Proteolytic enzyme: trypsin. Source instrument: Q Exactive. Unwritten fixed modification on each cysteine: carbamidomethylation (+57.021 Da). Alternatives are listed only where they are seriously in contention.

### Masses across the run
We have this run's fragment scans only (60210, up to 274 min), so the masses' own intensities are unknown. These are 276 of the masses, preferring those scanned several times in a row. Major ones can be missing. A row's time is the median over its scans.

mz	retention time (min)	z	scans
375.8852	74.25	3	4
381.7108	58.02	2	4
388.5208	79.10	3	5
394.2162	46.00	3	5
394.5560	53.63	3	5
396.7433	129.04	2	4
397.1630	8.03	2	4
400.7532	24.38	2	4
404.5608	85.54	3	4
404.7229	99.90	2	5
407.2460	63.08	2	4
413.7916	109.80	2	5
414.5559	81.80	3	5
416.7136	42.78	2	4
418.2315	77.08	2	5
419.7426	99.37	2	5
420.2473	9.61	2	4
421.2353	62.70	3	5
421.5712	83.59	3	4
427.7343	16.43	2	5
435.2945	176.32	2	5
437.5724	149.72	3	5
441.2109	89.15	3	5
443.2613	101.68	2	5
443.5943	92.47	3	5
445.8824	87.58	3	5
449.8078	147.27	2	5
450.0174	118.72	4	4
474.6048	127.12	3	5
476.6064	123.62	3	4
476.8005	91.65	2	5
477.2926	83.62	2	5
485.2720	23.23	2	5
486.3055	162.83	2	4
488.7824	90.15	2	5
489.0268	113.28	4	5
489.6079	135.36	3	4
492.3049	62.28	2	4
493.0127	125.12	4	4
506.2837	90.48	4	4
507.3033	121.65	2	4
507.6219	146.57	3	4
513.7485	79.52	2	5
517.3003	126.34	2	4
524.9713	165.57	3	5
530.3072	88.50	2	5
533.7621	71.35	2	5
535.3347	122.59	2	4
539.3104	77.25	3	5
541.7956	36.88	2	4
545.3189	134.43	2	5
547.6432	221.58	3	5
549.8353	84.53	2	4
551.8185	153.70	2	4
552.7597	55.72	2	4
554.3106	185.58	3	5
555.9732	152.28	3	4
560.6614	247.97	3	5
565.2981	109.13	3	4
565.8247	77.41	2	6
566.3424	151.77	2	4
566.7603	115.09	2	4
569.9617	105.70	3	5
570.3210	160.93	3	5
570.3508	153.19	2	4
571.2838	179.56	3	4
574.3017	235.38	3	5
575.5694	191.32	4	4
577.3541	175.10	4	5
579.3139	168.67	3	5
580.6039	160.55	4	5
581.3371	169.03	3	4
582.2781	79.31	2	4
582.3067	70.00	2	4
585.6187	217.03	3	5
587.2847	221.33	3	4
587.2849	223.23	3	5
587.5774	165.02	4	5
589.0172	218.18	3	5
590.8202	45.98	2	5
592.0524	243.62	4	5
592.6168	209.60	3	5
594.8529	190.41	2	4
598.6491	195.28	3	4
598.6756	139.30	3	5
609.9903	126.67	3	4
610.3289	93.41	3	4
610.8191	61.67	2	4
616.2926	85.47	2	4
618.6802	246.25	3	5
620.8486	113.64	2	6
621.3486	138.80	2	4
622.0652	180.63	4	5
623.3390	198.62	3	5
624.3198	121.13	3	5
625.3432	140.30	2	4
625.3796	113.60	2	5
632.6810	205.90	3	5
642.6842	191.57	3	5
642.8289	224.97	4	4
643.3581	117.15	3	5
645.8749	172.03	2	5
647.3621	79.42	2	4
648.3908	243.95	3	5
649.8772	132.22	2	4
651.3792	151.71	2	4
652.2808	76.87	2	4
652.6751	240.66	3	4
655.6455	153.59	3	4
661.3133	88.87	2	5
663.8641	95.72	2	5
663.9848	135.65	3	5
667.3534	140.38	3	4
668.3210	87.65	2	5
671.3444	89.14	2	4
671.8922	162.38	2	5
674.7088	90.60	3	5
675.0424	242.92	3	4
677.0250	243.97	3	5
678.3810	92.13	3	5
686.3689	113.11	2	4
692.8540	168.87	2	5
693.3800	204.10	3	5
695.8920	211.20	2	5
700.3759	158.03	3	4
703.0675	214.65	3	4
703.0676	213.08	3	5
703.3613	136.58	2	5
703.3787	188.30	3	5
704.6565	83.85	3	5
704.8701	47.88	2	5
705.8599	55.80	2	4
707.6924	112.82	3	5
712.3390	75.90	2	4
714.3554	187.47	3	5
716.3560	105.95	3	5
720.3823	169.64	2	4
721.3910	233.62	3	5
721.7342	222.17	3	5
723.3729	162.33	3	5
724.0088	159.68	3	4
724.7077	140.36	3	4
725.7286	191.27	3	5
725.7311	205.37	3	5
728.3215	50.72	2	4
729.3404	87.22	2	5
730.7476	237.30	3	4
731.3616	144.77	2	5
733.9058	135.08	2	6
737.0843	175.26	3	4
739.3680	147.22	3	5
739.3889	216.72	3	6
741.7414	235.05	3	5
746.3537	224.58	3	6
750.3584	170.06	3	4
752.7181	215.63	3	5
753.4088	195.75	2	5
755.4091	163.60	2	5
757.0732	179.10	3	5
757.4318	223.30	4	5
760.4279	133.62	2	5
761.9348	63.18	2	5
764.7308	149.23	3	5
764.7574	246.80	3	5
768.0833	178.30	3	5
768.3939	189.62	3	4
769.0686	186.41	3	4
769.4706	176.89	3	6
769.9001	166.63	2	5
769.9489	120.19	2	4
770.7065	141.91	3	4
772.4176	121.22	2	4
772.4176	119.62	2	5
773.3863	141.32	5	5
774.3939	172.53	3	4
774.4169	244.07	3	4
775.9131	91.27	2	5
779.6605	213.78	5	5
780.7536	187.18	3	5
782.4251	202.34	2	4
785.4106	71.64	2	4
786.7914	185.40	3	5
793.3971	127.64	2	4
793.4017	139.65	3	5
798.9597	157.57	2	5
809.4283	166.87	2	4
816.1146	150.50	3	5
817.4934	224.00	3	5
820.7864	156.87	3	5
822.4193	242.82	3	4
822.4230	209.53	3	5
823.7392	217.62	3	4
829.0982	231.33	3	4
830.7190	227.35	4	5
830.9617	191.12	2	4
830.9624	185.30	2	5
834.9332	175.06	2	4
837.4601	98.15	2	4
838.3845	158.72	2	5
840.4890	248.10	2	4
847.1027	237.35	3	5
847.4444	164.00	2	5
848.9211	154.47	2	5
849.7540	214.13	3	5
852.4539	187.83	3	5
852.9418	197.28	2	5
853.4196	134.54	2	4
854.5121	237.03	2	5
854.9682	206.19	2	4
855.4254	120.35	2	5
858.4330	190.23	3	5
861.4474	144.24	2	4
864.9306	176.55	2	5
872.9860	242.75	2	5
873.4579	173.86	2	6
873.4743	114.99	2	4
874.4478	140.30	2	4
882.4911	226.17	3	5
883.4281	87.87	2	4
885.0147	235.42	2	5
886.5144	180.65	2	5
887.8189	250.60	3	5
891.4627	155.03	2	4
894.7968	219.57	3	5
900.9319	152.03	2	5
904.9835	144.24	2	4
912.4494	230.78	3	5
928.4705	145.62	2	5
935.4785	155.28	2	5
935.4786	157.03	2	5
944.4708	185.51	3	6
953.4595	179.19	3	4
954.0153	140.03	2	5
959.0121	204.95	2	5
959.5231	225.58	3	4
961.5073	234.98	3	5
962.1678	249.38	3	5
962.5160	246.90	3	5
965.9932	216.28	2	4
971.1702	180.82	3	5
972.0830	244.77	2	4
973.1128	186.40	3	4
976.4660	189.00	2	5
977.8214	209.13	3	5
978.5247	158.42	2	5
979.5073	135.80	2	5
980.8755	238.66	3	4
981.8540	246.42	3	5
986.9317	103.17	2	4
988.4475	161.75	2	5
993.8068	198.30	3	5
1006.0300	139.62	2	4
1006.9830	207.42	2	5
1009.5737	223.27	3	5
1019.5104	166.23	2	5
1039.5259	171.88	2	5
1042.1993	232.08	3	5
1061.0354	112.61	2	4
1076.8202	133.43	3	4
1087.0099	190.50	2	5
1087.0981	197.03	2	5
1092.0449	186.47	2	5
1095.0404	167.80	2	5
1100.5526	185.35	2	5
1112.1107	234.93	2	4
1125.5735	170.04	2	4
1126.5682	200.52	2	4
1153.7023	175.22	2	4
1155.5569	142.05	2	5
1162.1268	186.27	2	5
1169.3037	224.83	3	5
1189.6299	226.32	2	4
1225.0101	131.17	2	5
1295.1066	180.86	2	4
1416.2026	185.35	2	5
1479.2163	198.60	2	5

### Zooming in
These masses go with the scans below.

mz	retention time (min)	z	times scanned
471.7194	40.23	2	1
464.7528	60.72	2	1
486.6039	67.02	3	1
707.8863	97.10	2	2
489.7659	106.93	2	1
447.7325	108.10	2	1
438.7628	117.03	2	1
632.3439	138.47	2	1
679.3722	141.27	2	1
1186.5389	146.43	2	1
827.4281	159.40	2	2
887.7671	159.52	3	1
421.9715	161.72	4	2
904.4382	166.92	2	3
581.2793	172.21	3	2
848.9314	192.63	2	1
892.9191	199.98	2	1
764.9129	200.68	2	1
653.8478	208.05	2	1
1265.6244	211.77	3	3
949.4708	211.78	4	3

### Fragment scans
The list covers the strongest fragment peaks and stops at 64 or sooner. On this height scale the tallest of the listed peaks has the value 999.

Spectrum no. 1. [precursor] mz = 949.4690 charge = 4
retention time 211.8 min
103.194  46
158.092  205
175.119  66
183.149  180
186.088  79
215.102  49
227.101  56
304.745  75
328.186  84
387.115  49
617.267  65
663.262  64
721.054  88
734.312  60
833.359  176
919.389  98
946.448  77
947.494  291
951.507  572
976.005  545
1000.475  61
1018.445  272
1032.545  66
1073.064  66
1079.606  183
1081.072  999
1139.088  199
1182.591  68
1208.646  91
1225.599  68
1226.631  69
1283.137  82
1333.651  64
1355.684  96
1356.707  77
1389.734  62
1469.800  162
Fragment ions:
| m/z | ion |
|---|---|
| 175.119 | y1+ +R |
| 951.507 | y8+ |
| 1079.606 | y9+ +K |
| 1208.646 | y10+ +E |
| 947.494 | y16++ |
| 976.005 | y17++ +G |
| 1032.545 | y18++ +I |
| 1081.072 | y19++ +P |
| 721.054 | y19+++ |
| 1225.599 | y22++ +SSD |
| 1283.137 | y23++ +D |
| 186.088 | b2+ +NA |
| 919.389 | b9+ |
| 1018.445 | b10+ +V |
| 158.092 | a2+ |
| 215.102 | int(VD) |
| 227.101 | int(PE) |
| 328.186 | int(IVD) |
| 663.262 | int(PEGTYD) |
Proposed sequence: NAPEGTYDAVIVDSSDPIGPAQELFEKPFFQSVAR, probability 90%

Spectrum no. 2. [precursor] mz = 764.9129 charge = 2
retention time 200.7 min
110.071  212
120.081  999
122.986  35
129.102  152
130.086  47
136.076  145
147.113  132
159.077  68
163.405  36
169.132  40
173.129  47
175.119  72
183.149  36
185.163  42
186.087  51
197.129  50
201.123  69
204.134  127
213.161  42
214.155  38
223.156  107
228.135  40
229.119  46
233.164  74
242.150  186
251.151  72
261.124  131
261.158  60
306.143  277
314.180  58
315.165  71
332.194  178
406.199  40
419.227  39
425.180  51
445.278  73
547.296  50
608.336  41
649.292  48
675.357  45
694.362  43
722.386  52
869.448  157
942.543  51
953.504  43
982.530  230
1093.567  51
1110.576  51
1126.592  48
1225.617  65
Fragment ions:
| m/z | ion |
|---|---|
| 147.113 | y1+ +K |
| 204.134 | y2+ +G |
| 332.194 | y3+ +Q |
| 445.278 | y4+ +I |
| 608.336 | y5+ +Y |
| 722.386 | y6+ +N |
| 869.448 | y7+ +F |
| 982.530 | y8+ +L |
| 1110.576 | y9+ +Q |
| 159.077 | b2+ +TG |
| 306.143 | b3+ +F |
| 419.227 | b4+ +L |
| 547.296 | b5+ +Q |
| 129.102 | y1-H2O+ |
| 130.086 | y1-NH3+ |
| 314.180 | y3-H2O+ |
| 315.165 | y3-NH3+ |
| 1093.567 | y9-NH3+ |
| 186.087 | int(QG) |
| 214.155 | int(LQ-CO) |
| 233.164 | int(FL-CO) |
| 242.150 | int(LQ) |
| 261.158 | int(FL) |
| 425.180 | int(FNY) |
| 120.081 | imm F |
| 136.076 | imm Y |
Proposed sequence: TGFLQLFNYIQGK, probability 99%

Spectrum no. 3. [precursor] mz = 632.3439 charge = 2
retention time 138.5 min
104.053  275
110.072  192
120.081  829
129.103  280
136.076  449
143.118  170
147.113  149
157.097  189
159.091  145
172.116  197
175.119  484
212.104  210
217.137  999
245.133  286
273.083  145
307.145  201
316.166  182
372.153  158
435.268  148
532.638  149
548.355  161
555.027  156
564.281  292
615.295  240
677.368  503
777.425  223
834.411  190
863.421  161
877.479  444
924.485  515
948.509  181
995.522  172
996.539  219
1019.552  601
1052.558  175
Fragment ions:
| m/z | ion |
|---|---|
| 147.113 | y1+ +K |
| 307.145 | y2+ +C |
| 564.281 | y5+ +GSL |
| 677.368 | y6+ +L |
| 877.479 | y8+ +TV |
| 948.509 | y9+ +A |
| 1019.552 | y10+ +A |
| 245.133 | b2+ +ML |
| 316.166 | b3+ +A |
| 129.103 | y1-H2O+ |
| 217.137 | a2+ |
| 104.053 | imm M |
Proposed sequence: MLAATVLGSLCK, probability 98%

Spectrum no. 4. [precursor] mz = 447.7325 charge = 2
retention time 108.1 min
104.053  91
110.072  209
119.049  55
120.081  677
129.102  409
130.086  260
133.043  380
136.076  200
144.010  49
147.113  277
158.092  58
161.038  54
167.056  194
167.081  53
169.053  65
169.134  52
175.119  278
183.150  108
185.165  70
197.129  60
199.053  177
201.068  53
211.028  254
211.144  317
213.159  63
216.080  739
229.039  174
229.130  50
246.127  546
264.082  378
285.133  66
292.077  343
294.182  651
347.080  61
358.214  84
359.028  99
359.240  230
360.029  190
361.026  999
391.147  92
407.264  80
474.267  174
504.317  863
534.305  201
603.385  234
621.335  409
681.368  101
Fragment ions:
| m/z | ion |
|---|---|
| 147.113 | y1+ +K |
| 294.182 | y2+ +F |
| 407.264 | y3+ +L |
| 504.317 | y4+ +P |
| 603.385 | y5+ +V |
| 292.077 | b2+ +CM |
| 391.147 | b3+ +V |
| 129.102 | y1-H2O+ |
| 130.086 | y1-NH3+ |
| 133.043 | a1+ |
| 264.082 | a2+ |
| 358.214 | int(PLF) |
| 104.053 | imm M |
| 120.081 | imm F |
Proposed sequence: CMVPLFK, probability 99%

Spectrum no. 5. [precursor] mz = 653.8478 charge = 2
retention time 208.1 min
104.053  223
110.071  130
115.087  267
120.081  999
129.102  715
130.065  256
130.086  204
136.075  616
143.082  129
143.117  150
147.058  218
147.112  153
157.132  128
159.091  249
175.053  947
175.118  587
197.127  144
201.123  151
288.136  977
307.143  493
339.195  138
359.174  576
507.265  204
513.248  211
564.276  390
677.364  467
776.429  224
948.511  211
Compared with scan 3, this peptide measures about 43.01 Da heavier. Recurring here: that scan's y1+, y2+, y5+, y6+ and y9+. Moved by the same mass: that scan's b2+ to 288.136, b3+ to 359.174.
Fragment ions:
| m/z | ion |
|---|---|
| 147.112 | y1+ +K |
| 307.143 | y2+ +C |
| 507.265 | y4+ +SL |
| 564.276 | y5+ +G |
| 677.364 | y6+ +L |
| 776.429 | y7+ +V |
| 948.511 | y9+ +AT |
| 175.053 | b1+ +(+43.01)-M |
| 288.136 | b2+ +L |
| 359.174 | b3+ +A |
| 129.102 | y1-H2O+ |
| 130.086 | y1-NH3+ |
| 513.248 | b5-H2O+ |
| 147.058 | a1+ |
| 115.087 | int(AA-CO) |
| 143.082 | int(AA) |
| 201.123 | int(TV) |
| 104.053 | imm M |
Proposed sequence: (+43.01)-MLAATVLGSLCK, probability 90%

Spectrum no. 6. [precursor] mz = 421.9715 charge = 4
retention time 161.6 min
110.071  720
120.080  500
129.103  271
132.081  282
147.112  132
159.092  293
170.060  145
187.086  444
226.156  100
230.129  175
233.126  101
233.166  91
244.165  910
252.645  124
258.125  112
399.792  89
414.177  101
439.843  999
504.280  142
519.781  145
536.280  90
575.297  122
Fragment ions:
| m/z | ion |
|---|---|
| 147.112 | y1+ +K |
| 244.165 | y2+ +P |
| 504.280 | y4+ +PY |
| 252.645 | y4++ |
| 519.781 | y8++ |
| 258.125 | b2+ +AW |
| 129.103 | y1-H2O+ |
| 226.156 | y2-H2O+ |
| 575.297 | y9-H2O++ |
| 230.129 | a2+ |
| 414.177 | int(FEH) |
| 110.071 | imm H |
| 120.080 | imm F |
| 159.092 | imm W |
Proposed sequence: AWLFEHFLHPYPK, probability 90%

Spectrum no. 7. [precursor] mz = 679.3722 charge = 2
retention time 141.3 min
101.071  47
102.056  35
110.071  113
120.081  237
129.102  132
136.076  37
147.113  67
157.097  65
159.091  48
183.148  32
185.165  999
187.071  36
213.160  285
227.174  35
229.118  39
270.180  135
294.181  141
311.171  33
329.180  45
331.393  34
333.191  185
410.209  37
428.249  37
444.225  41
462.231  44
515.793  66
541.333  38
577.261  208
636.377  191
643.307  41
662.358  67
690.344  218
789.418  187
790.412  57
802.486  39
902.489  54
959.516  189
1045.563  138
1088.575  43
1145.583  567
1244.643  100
Fragment ions:
| m/z | ion |
|---|---|
| 147.113 | y1+ +K |
| 333.191 | y2+ +W |
| 462.231 | y3+ +E |
| 577.261 | y4+ +D |
| 690.344 | y5+ +I |
| 789.418 | y6+ +V |
| 902.489 | y7+ +L |
| 959.516 | y8+ +G |
| 1088.575 | y9+ +E |
| 1145.583 | y10+ +G |
| 1244.643 | y11+ +V |
| 213.160 | b2+ +IV |
| 270.180 | b3+ +G |
| 129.102 | y1-H2O+ |
| 444.225 | y3-H2O+ |
| 185.165 | a2+ |
| 157.097 | int(VG) |
| 187.071 | int(GE) |
| 229.118 | int(ID) |
| 102.056 | imm E |
| 159.091 | imm W |
Proposed sequence: IVGEGLVIDEWK, probability 99%

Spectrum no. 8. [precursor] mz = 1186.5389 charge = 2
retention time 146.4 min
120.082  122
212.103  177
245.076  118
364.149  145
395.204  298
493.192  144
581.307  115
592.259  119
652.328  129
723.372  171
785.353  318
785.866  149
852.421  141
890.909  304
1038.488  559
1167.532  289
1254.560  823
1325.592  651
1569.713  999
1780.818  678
Fragment ions:
| m/z | ion |
|---|---|
| 395.204 | y3+ +GYR |
| 581.307 | y5+ +SV |
| 723.372 | y7+ +AA |
| 852.421 | y8+ +E |
| 1038.488 | y10+ +GE |
| 1167.532 | y11+ +E |
| 1254.560 | y12+ +S |
| 1325.592 | y13+ +A |
| 1569.713 | y15+ +PF |
| 785.353 | y15++ |
| 1780.818 | y17+ +PN |
| 890.909 | y17++ |
| 592.259 | b5+ |
| 212.103 | int(PN) |
| 245.076 | int(DE) |
| 364.149 | int(TFD) |
| 493.192 | int(TFDE) |
| 120.082 | imm F |
Proposed sequence: VTFDEPNPFASEGEEAASVGYR, probability 90%

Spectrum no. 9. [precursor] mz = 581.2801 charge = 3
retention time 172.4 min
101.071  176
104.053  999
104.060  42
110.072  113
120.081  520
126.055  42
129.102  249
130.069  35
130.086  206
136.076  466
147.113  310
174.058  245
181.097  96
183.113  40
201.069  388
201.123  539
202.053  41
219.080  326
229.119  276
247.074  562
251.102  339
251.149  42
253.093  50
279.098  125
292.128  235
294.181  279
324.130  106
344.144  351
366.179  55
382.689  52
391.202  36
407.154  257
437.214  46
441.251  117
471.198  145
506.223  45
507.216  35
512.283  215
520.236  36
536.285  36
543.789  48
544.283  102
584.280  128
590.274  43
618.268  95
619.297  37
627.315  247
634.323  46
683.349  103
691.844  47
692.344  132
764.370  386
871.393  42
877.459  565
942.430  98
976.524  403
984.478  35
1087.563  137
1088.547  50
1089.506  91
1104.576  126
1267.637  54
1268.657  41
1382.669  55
Fragment ions:
| m/z | ion |
|---|---|
| 147.113 | y1+ +K |
| 294.181 | y2+ +F |
| 441.251 | y3+ +F |
| 512.283 | y4+ +A |
| 627.315 | y5+ +D |
| 764.370 | y6+ +H |
| 382.689 | y6++ |
| 877.459 | y7+ +L |
| 976.524 | y8+ +V |
| 1104.576 | y9+ +Q |
| 1267.637 | y10+ +Y |
| 634.323 | y10++ |
| 1382.669 | y11+ +D |
| 691.844 | y11++ |
| 247.074 | b2+ +MD |
| 129.102 | y1-H2O+ |
| 130.086 | y1-NH3+ |
| 1087.563 | y9-NH3+ |
| 543.789 | y9-H2O++ |
| 544.283 | y9-NH3++ |
| 219.080 | a2+ |
| 201.123 | int(DI-CO) |
| 229.119 | int(DI) |
| 251.102 | int(DY-CO) |
| 251.149 | int(LH) |
| 253.093 | int(HD) |
| 279.098 | int(DY) |
| 292.128 | int(YQ) |
| 324.130 | int(HDA) |
| 344.144 | int(DID) |
| 366.179 | int(LHD) |
| 407.154 | int(DYQ) |
| 437.214 | int(LHDA) |
| 471.198 | int(HDAF) |
| 506.223 | int(DYQV) |
| 520.236 | int(IDYQ) |
| 101.071 | imm Q |
| 104.053 | imm M |
| 110.072 | imm H |
| 120.081 | imm F |
| 136.076 | imm Y |
Proposed sequence: MDIDYQVLHDAFFK, probability 99%

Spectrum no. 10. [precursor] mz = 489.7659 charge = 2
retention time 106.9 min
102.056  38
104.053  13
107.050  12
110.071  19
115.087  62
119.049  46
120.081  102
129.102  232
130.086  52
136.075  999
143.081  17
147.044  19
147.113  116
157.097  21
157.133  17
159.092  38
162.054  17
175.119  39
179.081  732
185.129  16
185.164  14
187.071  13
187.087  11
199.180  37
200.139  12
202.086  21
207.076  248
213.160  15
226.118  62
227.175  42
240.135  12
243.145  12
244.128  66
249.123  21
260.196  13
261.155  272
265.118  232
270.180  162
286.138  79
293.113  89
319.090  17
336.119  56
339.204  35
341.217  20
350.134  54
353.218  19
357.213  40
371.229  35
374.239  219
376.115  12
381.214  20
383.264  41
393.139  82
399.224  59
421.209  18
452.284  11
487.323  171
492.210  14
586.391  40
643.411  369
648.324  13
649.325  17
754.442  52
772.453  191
Fragment ions:
| m/z | ion |
|---|---|
| 147.113 | y1+ +K |
| 261.155 | y2+ +N |
| 374.239 | y3+ +L |
| 487.323 | y4+ +I |
| 586.391 | y5+ +V |
| 643.411 | y6+ +G |
| 772.453 | y7+ +E |
| 207.076 | b1+ +(+43.01)-Y |
| 336.119 | b2+ +E |
| 393.139 | b3+ +G |
| 492.210 | b4+ +V |
| 129.102 | y1-H2O+ |
| 130.086 | y1-NH3+ |
| 243.145 | y2-H2O+ |
| 244.128 | y2-NH3+ |
| 357.213 | y3-NH3+ |
| 754.442 | y7-H2O+ |
| 179.081 | a1+ |
| 157.097 | int(GV) |
| 185.164 | int(VI-CO) |
| 187.071 | int(EG) |
| 199.180 | int(IL-CO) |
| 213.160 | int(VI) |
| 227.175 | int(IL) |
| 270.180 | int(GVI) |
| 286.138 | int(EGV) |
| 341.217 | int(ILN) |
| 383.264 | int(GVIL) |
| 399.224 | int(EGVI) |
| 102.056 | imm E |
| 136.075 | imm Y |
Proposed sequence: (+43.01)-YEGVILNK, probability 85%

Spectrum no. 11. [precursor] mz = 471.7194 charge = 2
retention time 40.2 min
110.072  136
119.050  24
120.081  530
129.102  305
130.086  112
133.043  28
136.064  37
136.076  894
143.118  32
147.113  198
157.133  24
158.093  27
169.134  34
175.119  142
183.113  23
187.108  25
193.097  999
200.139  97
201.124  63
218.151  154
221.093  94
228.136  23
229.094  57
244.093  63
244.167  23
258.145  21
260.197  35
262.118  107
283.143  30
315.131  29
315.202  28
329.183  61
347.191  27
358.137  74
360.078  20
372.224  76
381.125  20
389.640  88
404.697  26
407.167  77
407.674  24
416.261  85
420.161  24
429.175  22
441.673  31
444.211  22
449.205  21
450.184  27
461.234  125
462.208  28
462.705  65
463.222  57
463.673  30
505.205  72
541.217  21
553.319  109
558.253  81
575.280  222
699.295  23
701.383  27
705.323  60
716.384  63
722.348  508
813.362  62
Fragment ions:
| m/z | ion |
|---|---|
| 147.113 | y1+ +K |
| 218.151 | y2+ +A |
| 347.191 | y3+ +E |
| 461.234 | y4+ +N |
| 575.280 | y5+ +N |
| 722.348 | y6+ +F |
| 221.093 | b2+ +GY |
| 129.102 | y1-H2O+ |
| 130.086 | y1-NH3+ |
| 200.139 | y2-H2O+ |
| 201.124 | y2-NH3+ |
| 329.183 | y3-H2O+ |
| 444.211 | y4-NH3+ |
| 558.253 | y5-NH3+ |
| 705.323 | y6-NH3+ |
| 193.097 | a2+ |
| 229.094 | int(NN) |
| 244.093 | int(NE) |
| 262.118 | int(FN) |
| 315.131 | int(NEA) |
| 358.137 | int(NNE) |
| 429.175 | int(NNEA) |
| 505.205 | int(FNNE) |
| 120.081 | imm F |
| 136.076 | imm Y |
Proposed sequence: GYFNNEAK, probability 99%

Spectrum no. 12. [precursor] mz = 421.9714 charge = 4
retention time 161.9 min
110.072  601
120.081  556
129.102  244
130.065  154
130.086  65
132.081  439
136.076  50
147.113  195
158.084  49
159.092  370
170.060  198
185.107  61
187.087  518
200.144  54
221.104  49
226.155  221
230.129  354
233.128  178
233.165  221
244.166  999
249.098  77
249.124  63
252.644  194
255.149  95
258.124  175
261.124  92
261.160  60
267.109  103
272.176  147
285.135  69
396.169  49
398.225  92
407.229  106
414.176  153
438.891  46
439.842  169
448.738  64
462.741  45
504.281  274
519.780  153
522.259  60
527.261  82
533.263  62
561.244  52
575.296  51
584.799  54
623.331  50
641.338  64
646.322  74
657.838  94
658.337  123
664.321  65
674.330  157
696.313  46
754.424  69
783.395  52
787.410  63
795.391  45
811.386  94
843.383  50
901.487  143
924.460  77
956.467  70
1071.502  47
The same precursor as scan 6 and at about the same time. Recurring here: scan 6's b2+, y1+, y2+, y4+, y4++ and y8++.
Fragment ions:
| m/z | ion |
|---|---|
| 147.113 | y1+ +K |
| 244.166 | y2+ +P |
| 407.229 | y3+ +Y |
| 504.281 | y4+ +P |
| 252.644 | y4++ |
| 641.338 | y5+ +H |
| 754.424 | y6+ +L |
| 901.487 | y7+ +F |
| 519.780 | y8++ +H |
| 657.838 | y10++ +FE |
| 438.891 | y10+++ |
| 258.124 | b2+ +AW |
| 129.102 | y1-H2O+ |
| 130.086 | y1-NH3+ |
| 226.155 | y2-H2O+ |
| 575.296 | y9-H2O++ |
| 230.129 | a2+ |
| 233.128 | int(PY-CO) |
| 233.165 | int(LF-CO) |
| 249.098 | int(EH-H2O) |
| 261.124 | int(PY) |
| 261.160 | int(LF) |
| 267.109 | int(EH) |
| 285.135 | int(HF) |
| 396.169 | int(FEH-H2O) |
| 414.176 | int(FEH) |
| 527.261 | int(LFEH) |
| 561.244 | int(FEHF) |
| 110.072 | imm H |
| 120.081 | imm F |
| 136.076 | imm Y |
| 159.092 | imm W |
| 658.337 | y10++ isotope |
Proposed sequence: AWLFEHFLHPYPK, probability 99%

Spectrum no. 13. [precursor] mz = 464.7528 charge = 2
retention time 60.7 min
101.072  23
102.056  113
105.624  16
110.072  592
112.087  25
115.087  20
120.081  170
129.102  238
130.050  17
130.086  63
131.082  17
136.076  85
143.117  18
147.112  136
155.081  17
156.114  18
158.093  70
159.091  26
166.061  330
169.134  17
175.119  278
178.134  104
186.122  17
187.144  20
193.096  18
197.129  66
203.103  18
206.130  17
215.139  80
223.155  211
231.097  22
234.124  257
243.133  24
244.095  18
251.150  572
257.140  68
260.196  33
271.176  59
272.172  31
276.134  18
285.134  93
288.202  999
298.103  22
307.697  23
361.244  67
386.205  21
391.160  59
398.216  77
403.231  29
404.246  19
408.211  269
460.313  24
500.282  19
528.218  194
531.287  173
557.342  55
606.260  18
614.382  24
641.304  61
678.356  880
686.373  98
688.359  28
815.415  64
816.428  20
Fragment ions:
| m/z | ion |
|---|---|
| 175.119 | y1+ +R |
| 288.202 | y2+ +L |
| 531.287 | y4+ +EN |
| 678.356 | y5+ +F |
| 815.415 | y6+ +H |
| 408.211 | y6++ |
| 251.150 | b2+ +LH |
| 398.216 | b3+ +F |
| 641.304 | b5+ +EN |
| 158.093 | y1-NH3+ |
| 271.176 | y2-NH3+ |
| 257.140 | y4-H2O++ |
| 223.155 | a2+ |
| 244.095 | int(EN) |
| 285.134 | int(HF) |
| 391.160 | int(FEN) |
| 528.218 | int(HFEN) |
| 102.056 | imm E |
| 110.072 | imm H |
| 112.087 | imm R-NH3 |
| 120.081 | imm F |
Proposed sequence: LHFENLR, probability 95%

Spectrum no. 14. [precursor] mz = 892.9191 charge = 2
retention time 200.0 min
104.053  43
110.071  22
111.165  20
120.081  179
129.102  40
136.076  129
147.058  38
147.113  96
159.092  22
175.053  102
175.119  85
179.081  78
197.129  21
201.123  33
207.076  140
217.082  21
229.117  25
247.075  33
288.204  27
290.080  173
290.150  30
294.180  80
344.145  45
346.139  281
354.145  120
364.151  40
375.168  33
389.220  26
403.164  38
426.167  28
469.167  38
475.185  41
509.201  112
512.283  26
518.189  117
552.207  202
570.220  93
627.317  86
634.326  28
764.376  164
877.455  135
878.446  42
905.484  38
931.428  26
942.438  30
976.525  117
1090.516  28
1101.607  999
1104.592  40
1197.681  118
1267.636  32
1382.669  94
Relative to scan 9, this peptide measures about 43.01 Da heavier. Shared peaks include that scan's y5+, y6+, y7+, y8+, y9+, y10+, y10++ and y11+. Shifted by that mass: scan 9's b2+ to 290.080.
Fragment ions:
| m/z | ion |
|---|---|
| 147.113 | y1+ +K |
| 294.180 | y2+ +F |
| 512.283 | y4+ +AF |
| 627.317 | y5+ +D |
| 764.376 | y6+ +H |
| 877.455 | y7+ +L |
| 976.525 | y8+ +V |
| 1104.592 | y9+ +Q |
| 1267.636 | y10+ +Y |
| 634.326 | y10++ |
| 1382.669 | y11+ +D |
| 175.053 | b1+ +(+43.01)-M |
| 290.080 | b2+ +D |
| 403.164 | b3+ +I |
| 518.189 | b4+ +D |
| 129.102 | y1-H2O+ |
| 147.058 | a1+ |
| 375.168 | a3+ |
| 344.145 | int(DID) |
| 104.053 | imm M |
| 110.071 | imm H |
| 120.081 | imm F |
| 136.076 | imm Y |
Proposed sequence: (+43.01)-MDIDYQVLHDAFFK, probability 90%

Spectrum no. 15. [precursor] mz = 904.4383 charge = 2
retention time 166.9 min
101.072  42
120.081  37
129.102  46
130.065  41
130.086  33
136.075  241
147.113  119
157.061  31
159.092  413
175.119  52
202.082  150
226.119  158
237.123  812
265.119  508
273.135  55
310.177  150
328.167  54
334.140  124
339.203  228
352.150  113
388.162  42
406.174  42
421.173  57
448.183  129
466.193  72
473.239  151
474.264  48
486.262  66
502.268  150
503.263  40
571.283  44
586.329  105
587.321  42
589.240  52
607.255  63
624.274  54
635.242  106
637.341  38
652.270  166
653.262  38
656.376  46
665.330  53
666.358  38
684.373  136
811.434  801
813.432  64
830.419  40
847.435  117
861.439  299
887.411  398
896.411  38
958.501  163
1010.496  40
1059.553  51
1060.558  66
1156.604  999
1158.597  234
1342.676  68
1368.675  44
Fragment ions:
| m/z | ion |
|---|---|
| 147.113 | y1+ +K |
| 310.177 | y2+ +Y |
| 473.239 | y3+ +Y |
| 586.329 | y4+ +L |
| 811.434 | y6+ +PQ |
| 958.501 | y7+ +F |
| 1059.553 | y8+ +T |
| 1156.604 | y9+ +P |
| 1342.676 | y10+ +W |
| 265.119 | b2+ +TY |
| 352.150 | b3+ +S |
| 466.193 | b4+ +N |
| 652.270 | b5+ +W |
| 129.102 | y1-H2O+ |
| 130.086 | y1-NH3+ |
| 334.140 | b3-H2O+ |
| 448.183 | b4-H2O+ |
| 635.242 | b5-NH3+ |
| 237.123 | a2+ |
| 624.274 | a5+ |
| 202.082 | int(SN) |
| 226.119 | int(PQ) |
| 339.203 | int(PQL) |
| 388.162 | int(SNW) |
| 502.268 | int(PQLY) |
| 571.283 | int(PTFPQ) |
| 665.330 | int(PQLYY) |
| 684.373 | int(PTFPQL) |
| 101.072 | imm Q |
| 120.081 | imm F |
| 136.075 | imm Y |
| 159.092 | imm W |
| 1060.558 | y8+ isotope |
Proposed sequence: TYSNWPTFPQLYYK, probability 99%

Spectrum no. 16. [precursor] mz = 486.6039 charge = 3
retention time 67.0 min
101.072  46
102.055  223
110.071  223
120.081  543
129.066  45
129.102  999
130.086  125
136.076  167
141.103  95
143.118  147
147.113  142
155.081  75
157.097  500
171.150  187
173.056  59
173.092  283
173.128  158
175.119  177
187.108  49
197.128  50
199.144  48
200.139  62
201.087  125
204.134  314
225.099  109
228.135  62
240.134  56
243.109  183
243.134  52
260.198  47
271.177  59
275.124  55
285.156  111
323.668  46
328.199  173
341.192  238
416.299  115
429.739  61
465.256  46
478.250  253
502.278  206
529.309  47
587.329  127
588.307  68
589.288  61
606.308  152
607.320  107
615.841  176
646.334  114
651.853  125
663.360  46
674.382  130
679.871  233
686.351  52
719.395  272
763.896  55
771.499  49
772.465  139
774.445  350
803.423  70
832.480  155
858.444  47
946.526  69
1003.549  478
Fragment ions:
| m/z | ion |
|---|---|
| 147.113 | y1+ +K |
| 204.134 | y2+ +G |
| 341.192 | y3+ +H |
| 478.250 | y4+ +H |
| 606.308 | y5+ +Q |
| 719.395 | y6+ +I |
| 832.480 | y7+ +L |
| 946.526 | y8+ +N |
| 1003.549 | y9+ +G |
| 502.278 | y9++ |
| 587.329 | y11++ +GI |
| 615.841 | y12++ +G |
| 679.871 | y14++ +GA |
| 157.097 | b2+ +VG |
| 228.135 | b3+ +A |
| 285.156 | b4+ +G |
| 130.086 | y1-NH3+ |
| 187.108 | y2-NH3+ |
| 589.288 | y5-NH3+ |
| 465.256 | y8-NH3++ |
| 607.320 | y12-NH3++ |
| 129.102 | a2+ |
| 200.139 | a3+ |
| 129.066 | int(GA) |
| 243.109 | int(GAGG) |
| 275.124 | int(HH) |
| 101.072 | imm Q |
| 110.071 | imm H |
Proposed sequence: VGAGGIGNLIQHHGK, probability 99%

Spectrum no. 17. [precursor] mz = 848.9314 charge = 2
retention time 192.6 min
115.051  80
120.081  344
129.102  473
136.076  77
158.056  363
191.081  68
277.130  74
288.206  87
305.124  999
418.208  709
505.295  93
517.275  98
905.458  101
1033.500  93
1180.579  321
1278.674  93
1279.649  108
Fragment ions:
| m/z | ion |
|---|---|
| 505.295 | y5+ |
| 905.458 | y9+ |
| 1033.500 | y10+ +Q |
| 1180.579 | y11+ +F |
| 1279.649 | y12+ +V |
| 158.056 | b1+ +(+43.01)-N |
| 305.124 | b2+ +F |
| 418.208 | b3+ +L |
| 517.275 | b4+ +V |
| 129.102 | y1-H2O+ |
| 277.130 | a2+ |
| 120.081 | imm F |
Proposed sequence: (+43.01)-NFLVFQGDVESIASK, probability 90%

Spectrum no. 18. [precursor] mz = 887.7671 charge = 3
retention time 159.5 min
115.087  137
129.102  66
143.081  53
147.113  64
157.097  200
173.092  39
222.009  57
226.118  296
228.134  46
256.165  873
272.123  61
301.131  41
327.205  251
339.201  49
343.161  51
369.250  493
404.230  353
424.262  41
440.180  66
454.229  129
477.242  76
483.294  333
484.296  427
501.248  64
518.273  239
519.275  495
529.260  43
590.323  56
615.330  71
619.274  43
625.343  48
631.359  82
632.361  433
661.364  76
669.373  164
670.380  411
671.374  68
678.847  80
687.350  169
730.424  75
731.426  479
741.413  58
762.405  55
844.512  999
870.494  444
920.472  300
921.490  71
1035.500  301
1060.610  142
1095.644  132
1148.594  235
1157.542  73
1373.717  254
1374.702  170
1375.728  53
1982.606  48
Fragment ions: no ion series assigned
Proposed sequence: no peptide assigned

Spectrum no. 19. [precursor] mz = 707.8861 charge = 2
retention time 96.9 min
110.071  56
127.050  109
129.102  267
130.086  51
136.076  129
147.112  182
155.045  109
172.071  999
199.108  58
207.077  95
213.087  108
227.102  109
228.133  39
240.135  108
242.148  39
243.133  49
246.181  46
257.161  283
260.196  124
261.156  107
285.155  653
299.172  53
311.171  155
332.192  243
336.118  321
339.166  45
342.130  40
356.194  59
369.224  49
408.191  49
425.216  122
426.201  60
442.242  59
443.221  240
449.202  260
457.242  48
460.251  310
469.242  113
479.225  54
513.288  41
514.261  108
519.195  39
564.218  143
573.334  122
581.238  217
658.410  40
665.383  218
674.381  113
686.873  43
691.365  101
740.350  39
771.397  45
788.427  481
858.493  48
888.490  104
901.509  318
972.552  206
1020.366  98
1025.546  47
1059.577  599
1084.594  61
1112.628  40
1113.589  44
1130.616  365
Fragment ions:
| m/z | ion |
|---|---|
| 147.112 | y1+ +K |
| 261.156 | y2+ +N |
| 332.192 | y3+ +A |
| 460.251 | y4+ +Q |
| 573.334 | y5+ +I |
| 674.381 | y6+ +T |
| 788.427 | y7+ +N |
| 901.509 | y8+ +I |
| 972.552 | y9+ +A |
| 1059.577 | y10+ +S |
| 1130.616 | y11+ +A |
| 172.071 | b2+ +GN |
| 285.155 | b3+ +I |
| 356.194 | b4+ +A |
| 443.221 | b5+ +S |
| 514.261 | b6+ +A |
| 129.102 | y1-H2O+ |
| 130.086 | y1-NH3+ |
| 442.242 | y4-H2O+ |
| 771.397 | y7-NH3+ |
| 1113.589 | y11-NH3+ |
| 155.045 | b2-NH3+ |
| 339.166 | b4-NH3+ |
| 425.216 | b5-H2O+ |
| 426.201 | b5-NH3+ |
| 257.161 | a3+ |
| 228.133 | int(NI) |
| 242.148 | int(IQ) |
| 299.172 | int(NIA) |
| 457.242 | int(NTIQ) |
Proposed sequence: GNIASAINTIQANK, probability 99%

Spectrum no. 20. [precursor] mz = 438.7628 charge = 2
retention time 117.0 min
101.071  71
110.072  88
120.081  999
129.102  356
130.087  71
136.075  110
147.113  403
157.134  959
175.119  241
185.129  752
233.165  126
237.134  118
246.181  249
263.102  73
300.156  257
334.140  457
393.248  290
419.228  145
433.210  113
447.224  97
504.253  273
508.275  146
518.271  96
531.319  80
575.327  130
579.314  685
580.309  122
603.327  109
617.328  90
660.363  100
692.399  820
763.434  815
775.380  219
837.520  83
Fragment ions:
| m/z | ion |
|---|---|
| 147.113 | y1+ +K |
| 246.181 | y2+ +V |
| 393.248 | y3+ +F |
| 508.275 | y4+ +D |
| 579.314 | y5+ +A |
| 692.399 | y6+ +L |
| 763.434 | y7+ +A |
| 185.129 | b2+ +LA |
| 129.102 | y1-H2O+ |
| 130.087 | y1-NH3+ |
| 157.134 | a2+ |
| 263.102 | int(DF) |
| 300.156 | int(LAD) |
| 334.140 | int(ADF) |
| 433.210 | int(ADFV) |
| 447.224 | int(LADF) |
| 120.081 | imm F |
Proposed sequence: LALADFVK, probability 99%

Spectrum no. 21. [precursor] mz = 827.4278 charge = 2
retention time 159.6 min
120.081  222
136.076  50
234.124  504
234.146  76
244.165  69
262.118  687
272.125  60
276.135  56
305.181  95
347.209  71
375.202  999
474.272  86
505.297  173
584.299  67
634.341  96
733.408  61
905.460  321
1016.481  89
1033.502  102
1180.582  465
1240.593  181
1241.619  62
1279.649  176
Compared with scan 17, the neutral mass is about 43.01 Da lighter. The peaks in common include scan 17's y5+, y9+, y10+, y11+ and y12+. Shifted by that mass: that scan's b2+ to 262.118, b3+ to 375.202, b4+ to 474.272.
Fragment ions:
| m/z | ion |
|---|---|
| 234.146 | y2+ +SK |
| 305.181 | y3+ +A |
| 505.297 | y5+ +SI |
| 634.341 | y6+ +E |
| 733.408 | y7+ +V |
| 905.460 | y9+ +GD |
| 1033.502 | y10+ +Q |
| 1180.582 | y11+ +F |
| 1279.649 | y12+ +V |
| 262.118 | b2+ +NF |
| 375.202 | b3+ +L |
| 474.272 | b4+ +V |
| 1016.481 | y10-NH3+ |
| 234.124 | a2+ |
| 347.209 | a3+ |
| 272.125 | int(GDV) |
| 276.135 | int(FQ) |
| 120.081 | imm F |
Proposed sequence: NFLVFQGDVESIASK, probability 99%

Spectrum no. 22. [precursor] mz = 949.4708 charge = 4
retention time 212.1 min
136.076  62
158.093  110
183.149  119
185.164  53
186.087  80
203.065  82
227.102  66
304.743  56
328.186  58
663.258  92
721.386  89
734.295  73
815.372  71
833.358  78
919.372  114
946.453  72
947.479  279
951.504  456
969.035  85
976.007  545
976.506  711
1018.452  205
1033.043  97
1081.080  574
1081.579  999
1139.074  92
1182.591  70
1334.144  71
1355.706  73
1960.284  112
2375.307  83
Same precursor as scan 1 and at about the same time. The peaks in common include that scan's b2+, b9+, b10+, y8+, y16++, y17++ and y19++.
Fragment ions:
| m/z | ion |
|---|---|
| 951.504 | y8+ |
| 1355.706 | y11+ +FEK |
| 947.479 | y16++ |
| 976.007 | y17++ +G |
| 1081.080 | y19++ +PI |
| 186.087 | b2+ +NA |
| 919.372 | b9+ |
| 1018.452 | b10+ +V |
| 158.093 | a2+ |
| 203.065 | int(DS) |
| 227.102 | int(PE) |
| 328.186 | int(IVD) |
| 663.258 | int(PEGTYD) |
| 136.076 | imm Y |
| 976.506 | y17++ isotope |
| 1081.579 | y19++ isotope |
Proposed sequence: NAPEGTYDAVIVDSSDPIGPAQELFEKPFFQSVAR, probability 60%

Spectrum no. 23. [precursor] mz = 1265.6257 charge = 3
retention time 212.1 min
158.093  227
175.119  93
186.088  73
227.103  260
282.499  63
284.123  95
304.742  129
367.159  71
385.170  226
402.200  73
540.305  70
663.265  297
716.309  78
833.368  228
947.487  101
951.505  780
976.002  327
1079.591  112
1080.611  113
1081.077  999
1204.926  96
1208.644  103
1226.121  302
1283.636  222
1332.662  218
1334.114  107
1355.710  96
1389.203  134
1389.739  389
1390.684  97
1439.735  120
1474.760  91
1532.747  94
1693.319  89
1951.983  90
Same neutral mass as scan 1, in a different charge state and at about the same time. Recurring here: scan 1's b2+, y1+, y8+, y9+, y10+, y16++, y17++ and y19++.
Fragment ions:
| m/z | ion |
|---|---|
| 175.119 | y1+ +R |
| 951.505 | y8+ |
| 1079.591 | y9+ +K |
| 540.305 | y9++ |
| 1208.644 | y10+ +E |
| 1355.710 | y11+ +F |
| 947.487 | y16++ |
| 976.002 | y17++ +G |
| 1081.077 | y19++ +PI |
| 1332.662 | y24++ |
| 1389.203 | y25++ +I |
| 186.088 | b2+ +NA |
| 158.093 | a2+ |
| 227.103 | int(PE) |
| 284.123 | int(PEG) |
| 385.170 | int(PEGT) |
| 663.265 | int(PEGTYD) |
Proposed sequence: NAPEGTYDAVIVDSSDPIGPAQELFEKPFFQSVAR, probability 90%

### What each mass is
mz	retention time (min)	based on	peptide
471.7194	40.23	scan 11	GYFNNEAK
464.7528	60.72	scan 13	LHFENLR
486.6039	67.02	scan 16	VGAGGIGNLIQHHGK
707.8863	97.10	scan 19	GNIASAINTIQANK
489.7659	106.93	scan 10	(+43.01)-YEGVILNK
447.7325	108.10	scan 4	CMVPLFK
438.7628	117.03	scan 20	LALADFVK
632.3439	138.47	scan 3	MLAATVLGSLCK
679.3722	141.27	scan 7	IVGEGLVIDEWK
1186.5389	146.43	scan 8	VTFDEPNPFASEGEEAASVGYR
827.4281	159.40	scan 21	NFLVFQGDVESIASK
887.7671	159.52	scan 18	not assigned
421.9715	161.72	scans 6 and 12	AWLFEHFLHPYPK
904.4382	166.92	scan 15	TYSNWPTFPQLYYK
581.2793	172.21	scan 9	MDIDYQVLHDAFFK
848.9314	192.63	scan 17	(+43.01)-NFLVFQGDVESIASK
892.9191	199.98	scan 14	(+43.01)-MDIDYQVLHDAFFK
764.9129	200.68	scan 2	TGFLQLFNYIQGK
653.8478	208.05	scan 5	(+43.01)-MLAATVLGSLCK
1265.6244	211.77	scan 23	NAPEGTYDAVIVDSSDPIGPAQELFEKPFFQSVAR
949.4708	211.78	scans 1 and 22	NAPEGTYDAVIVDSSDPIGPAQELFEKPFFQSVAR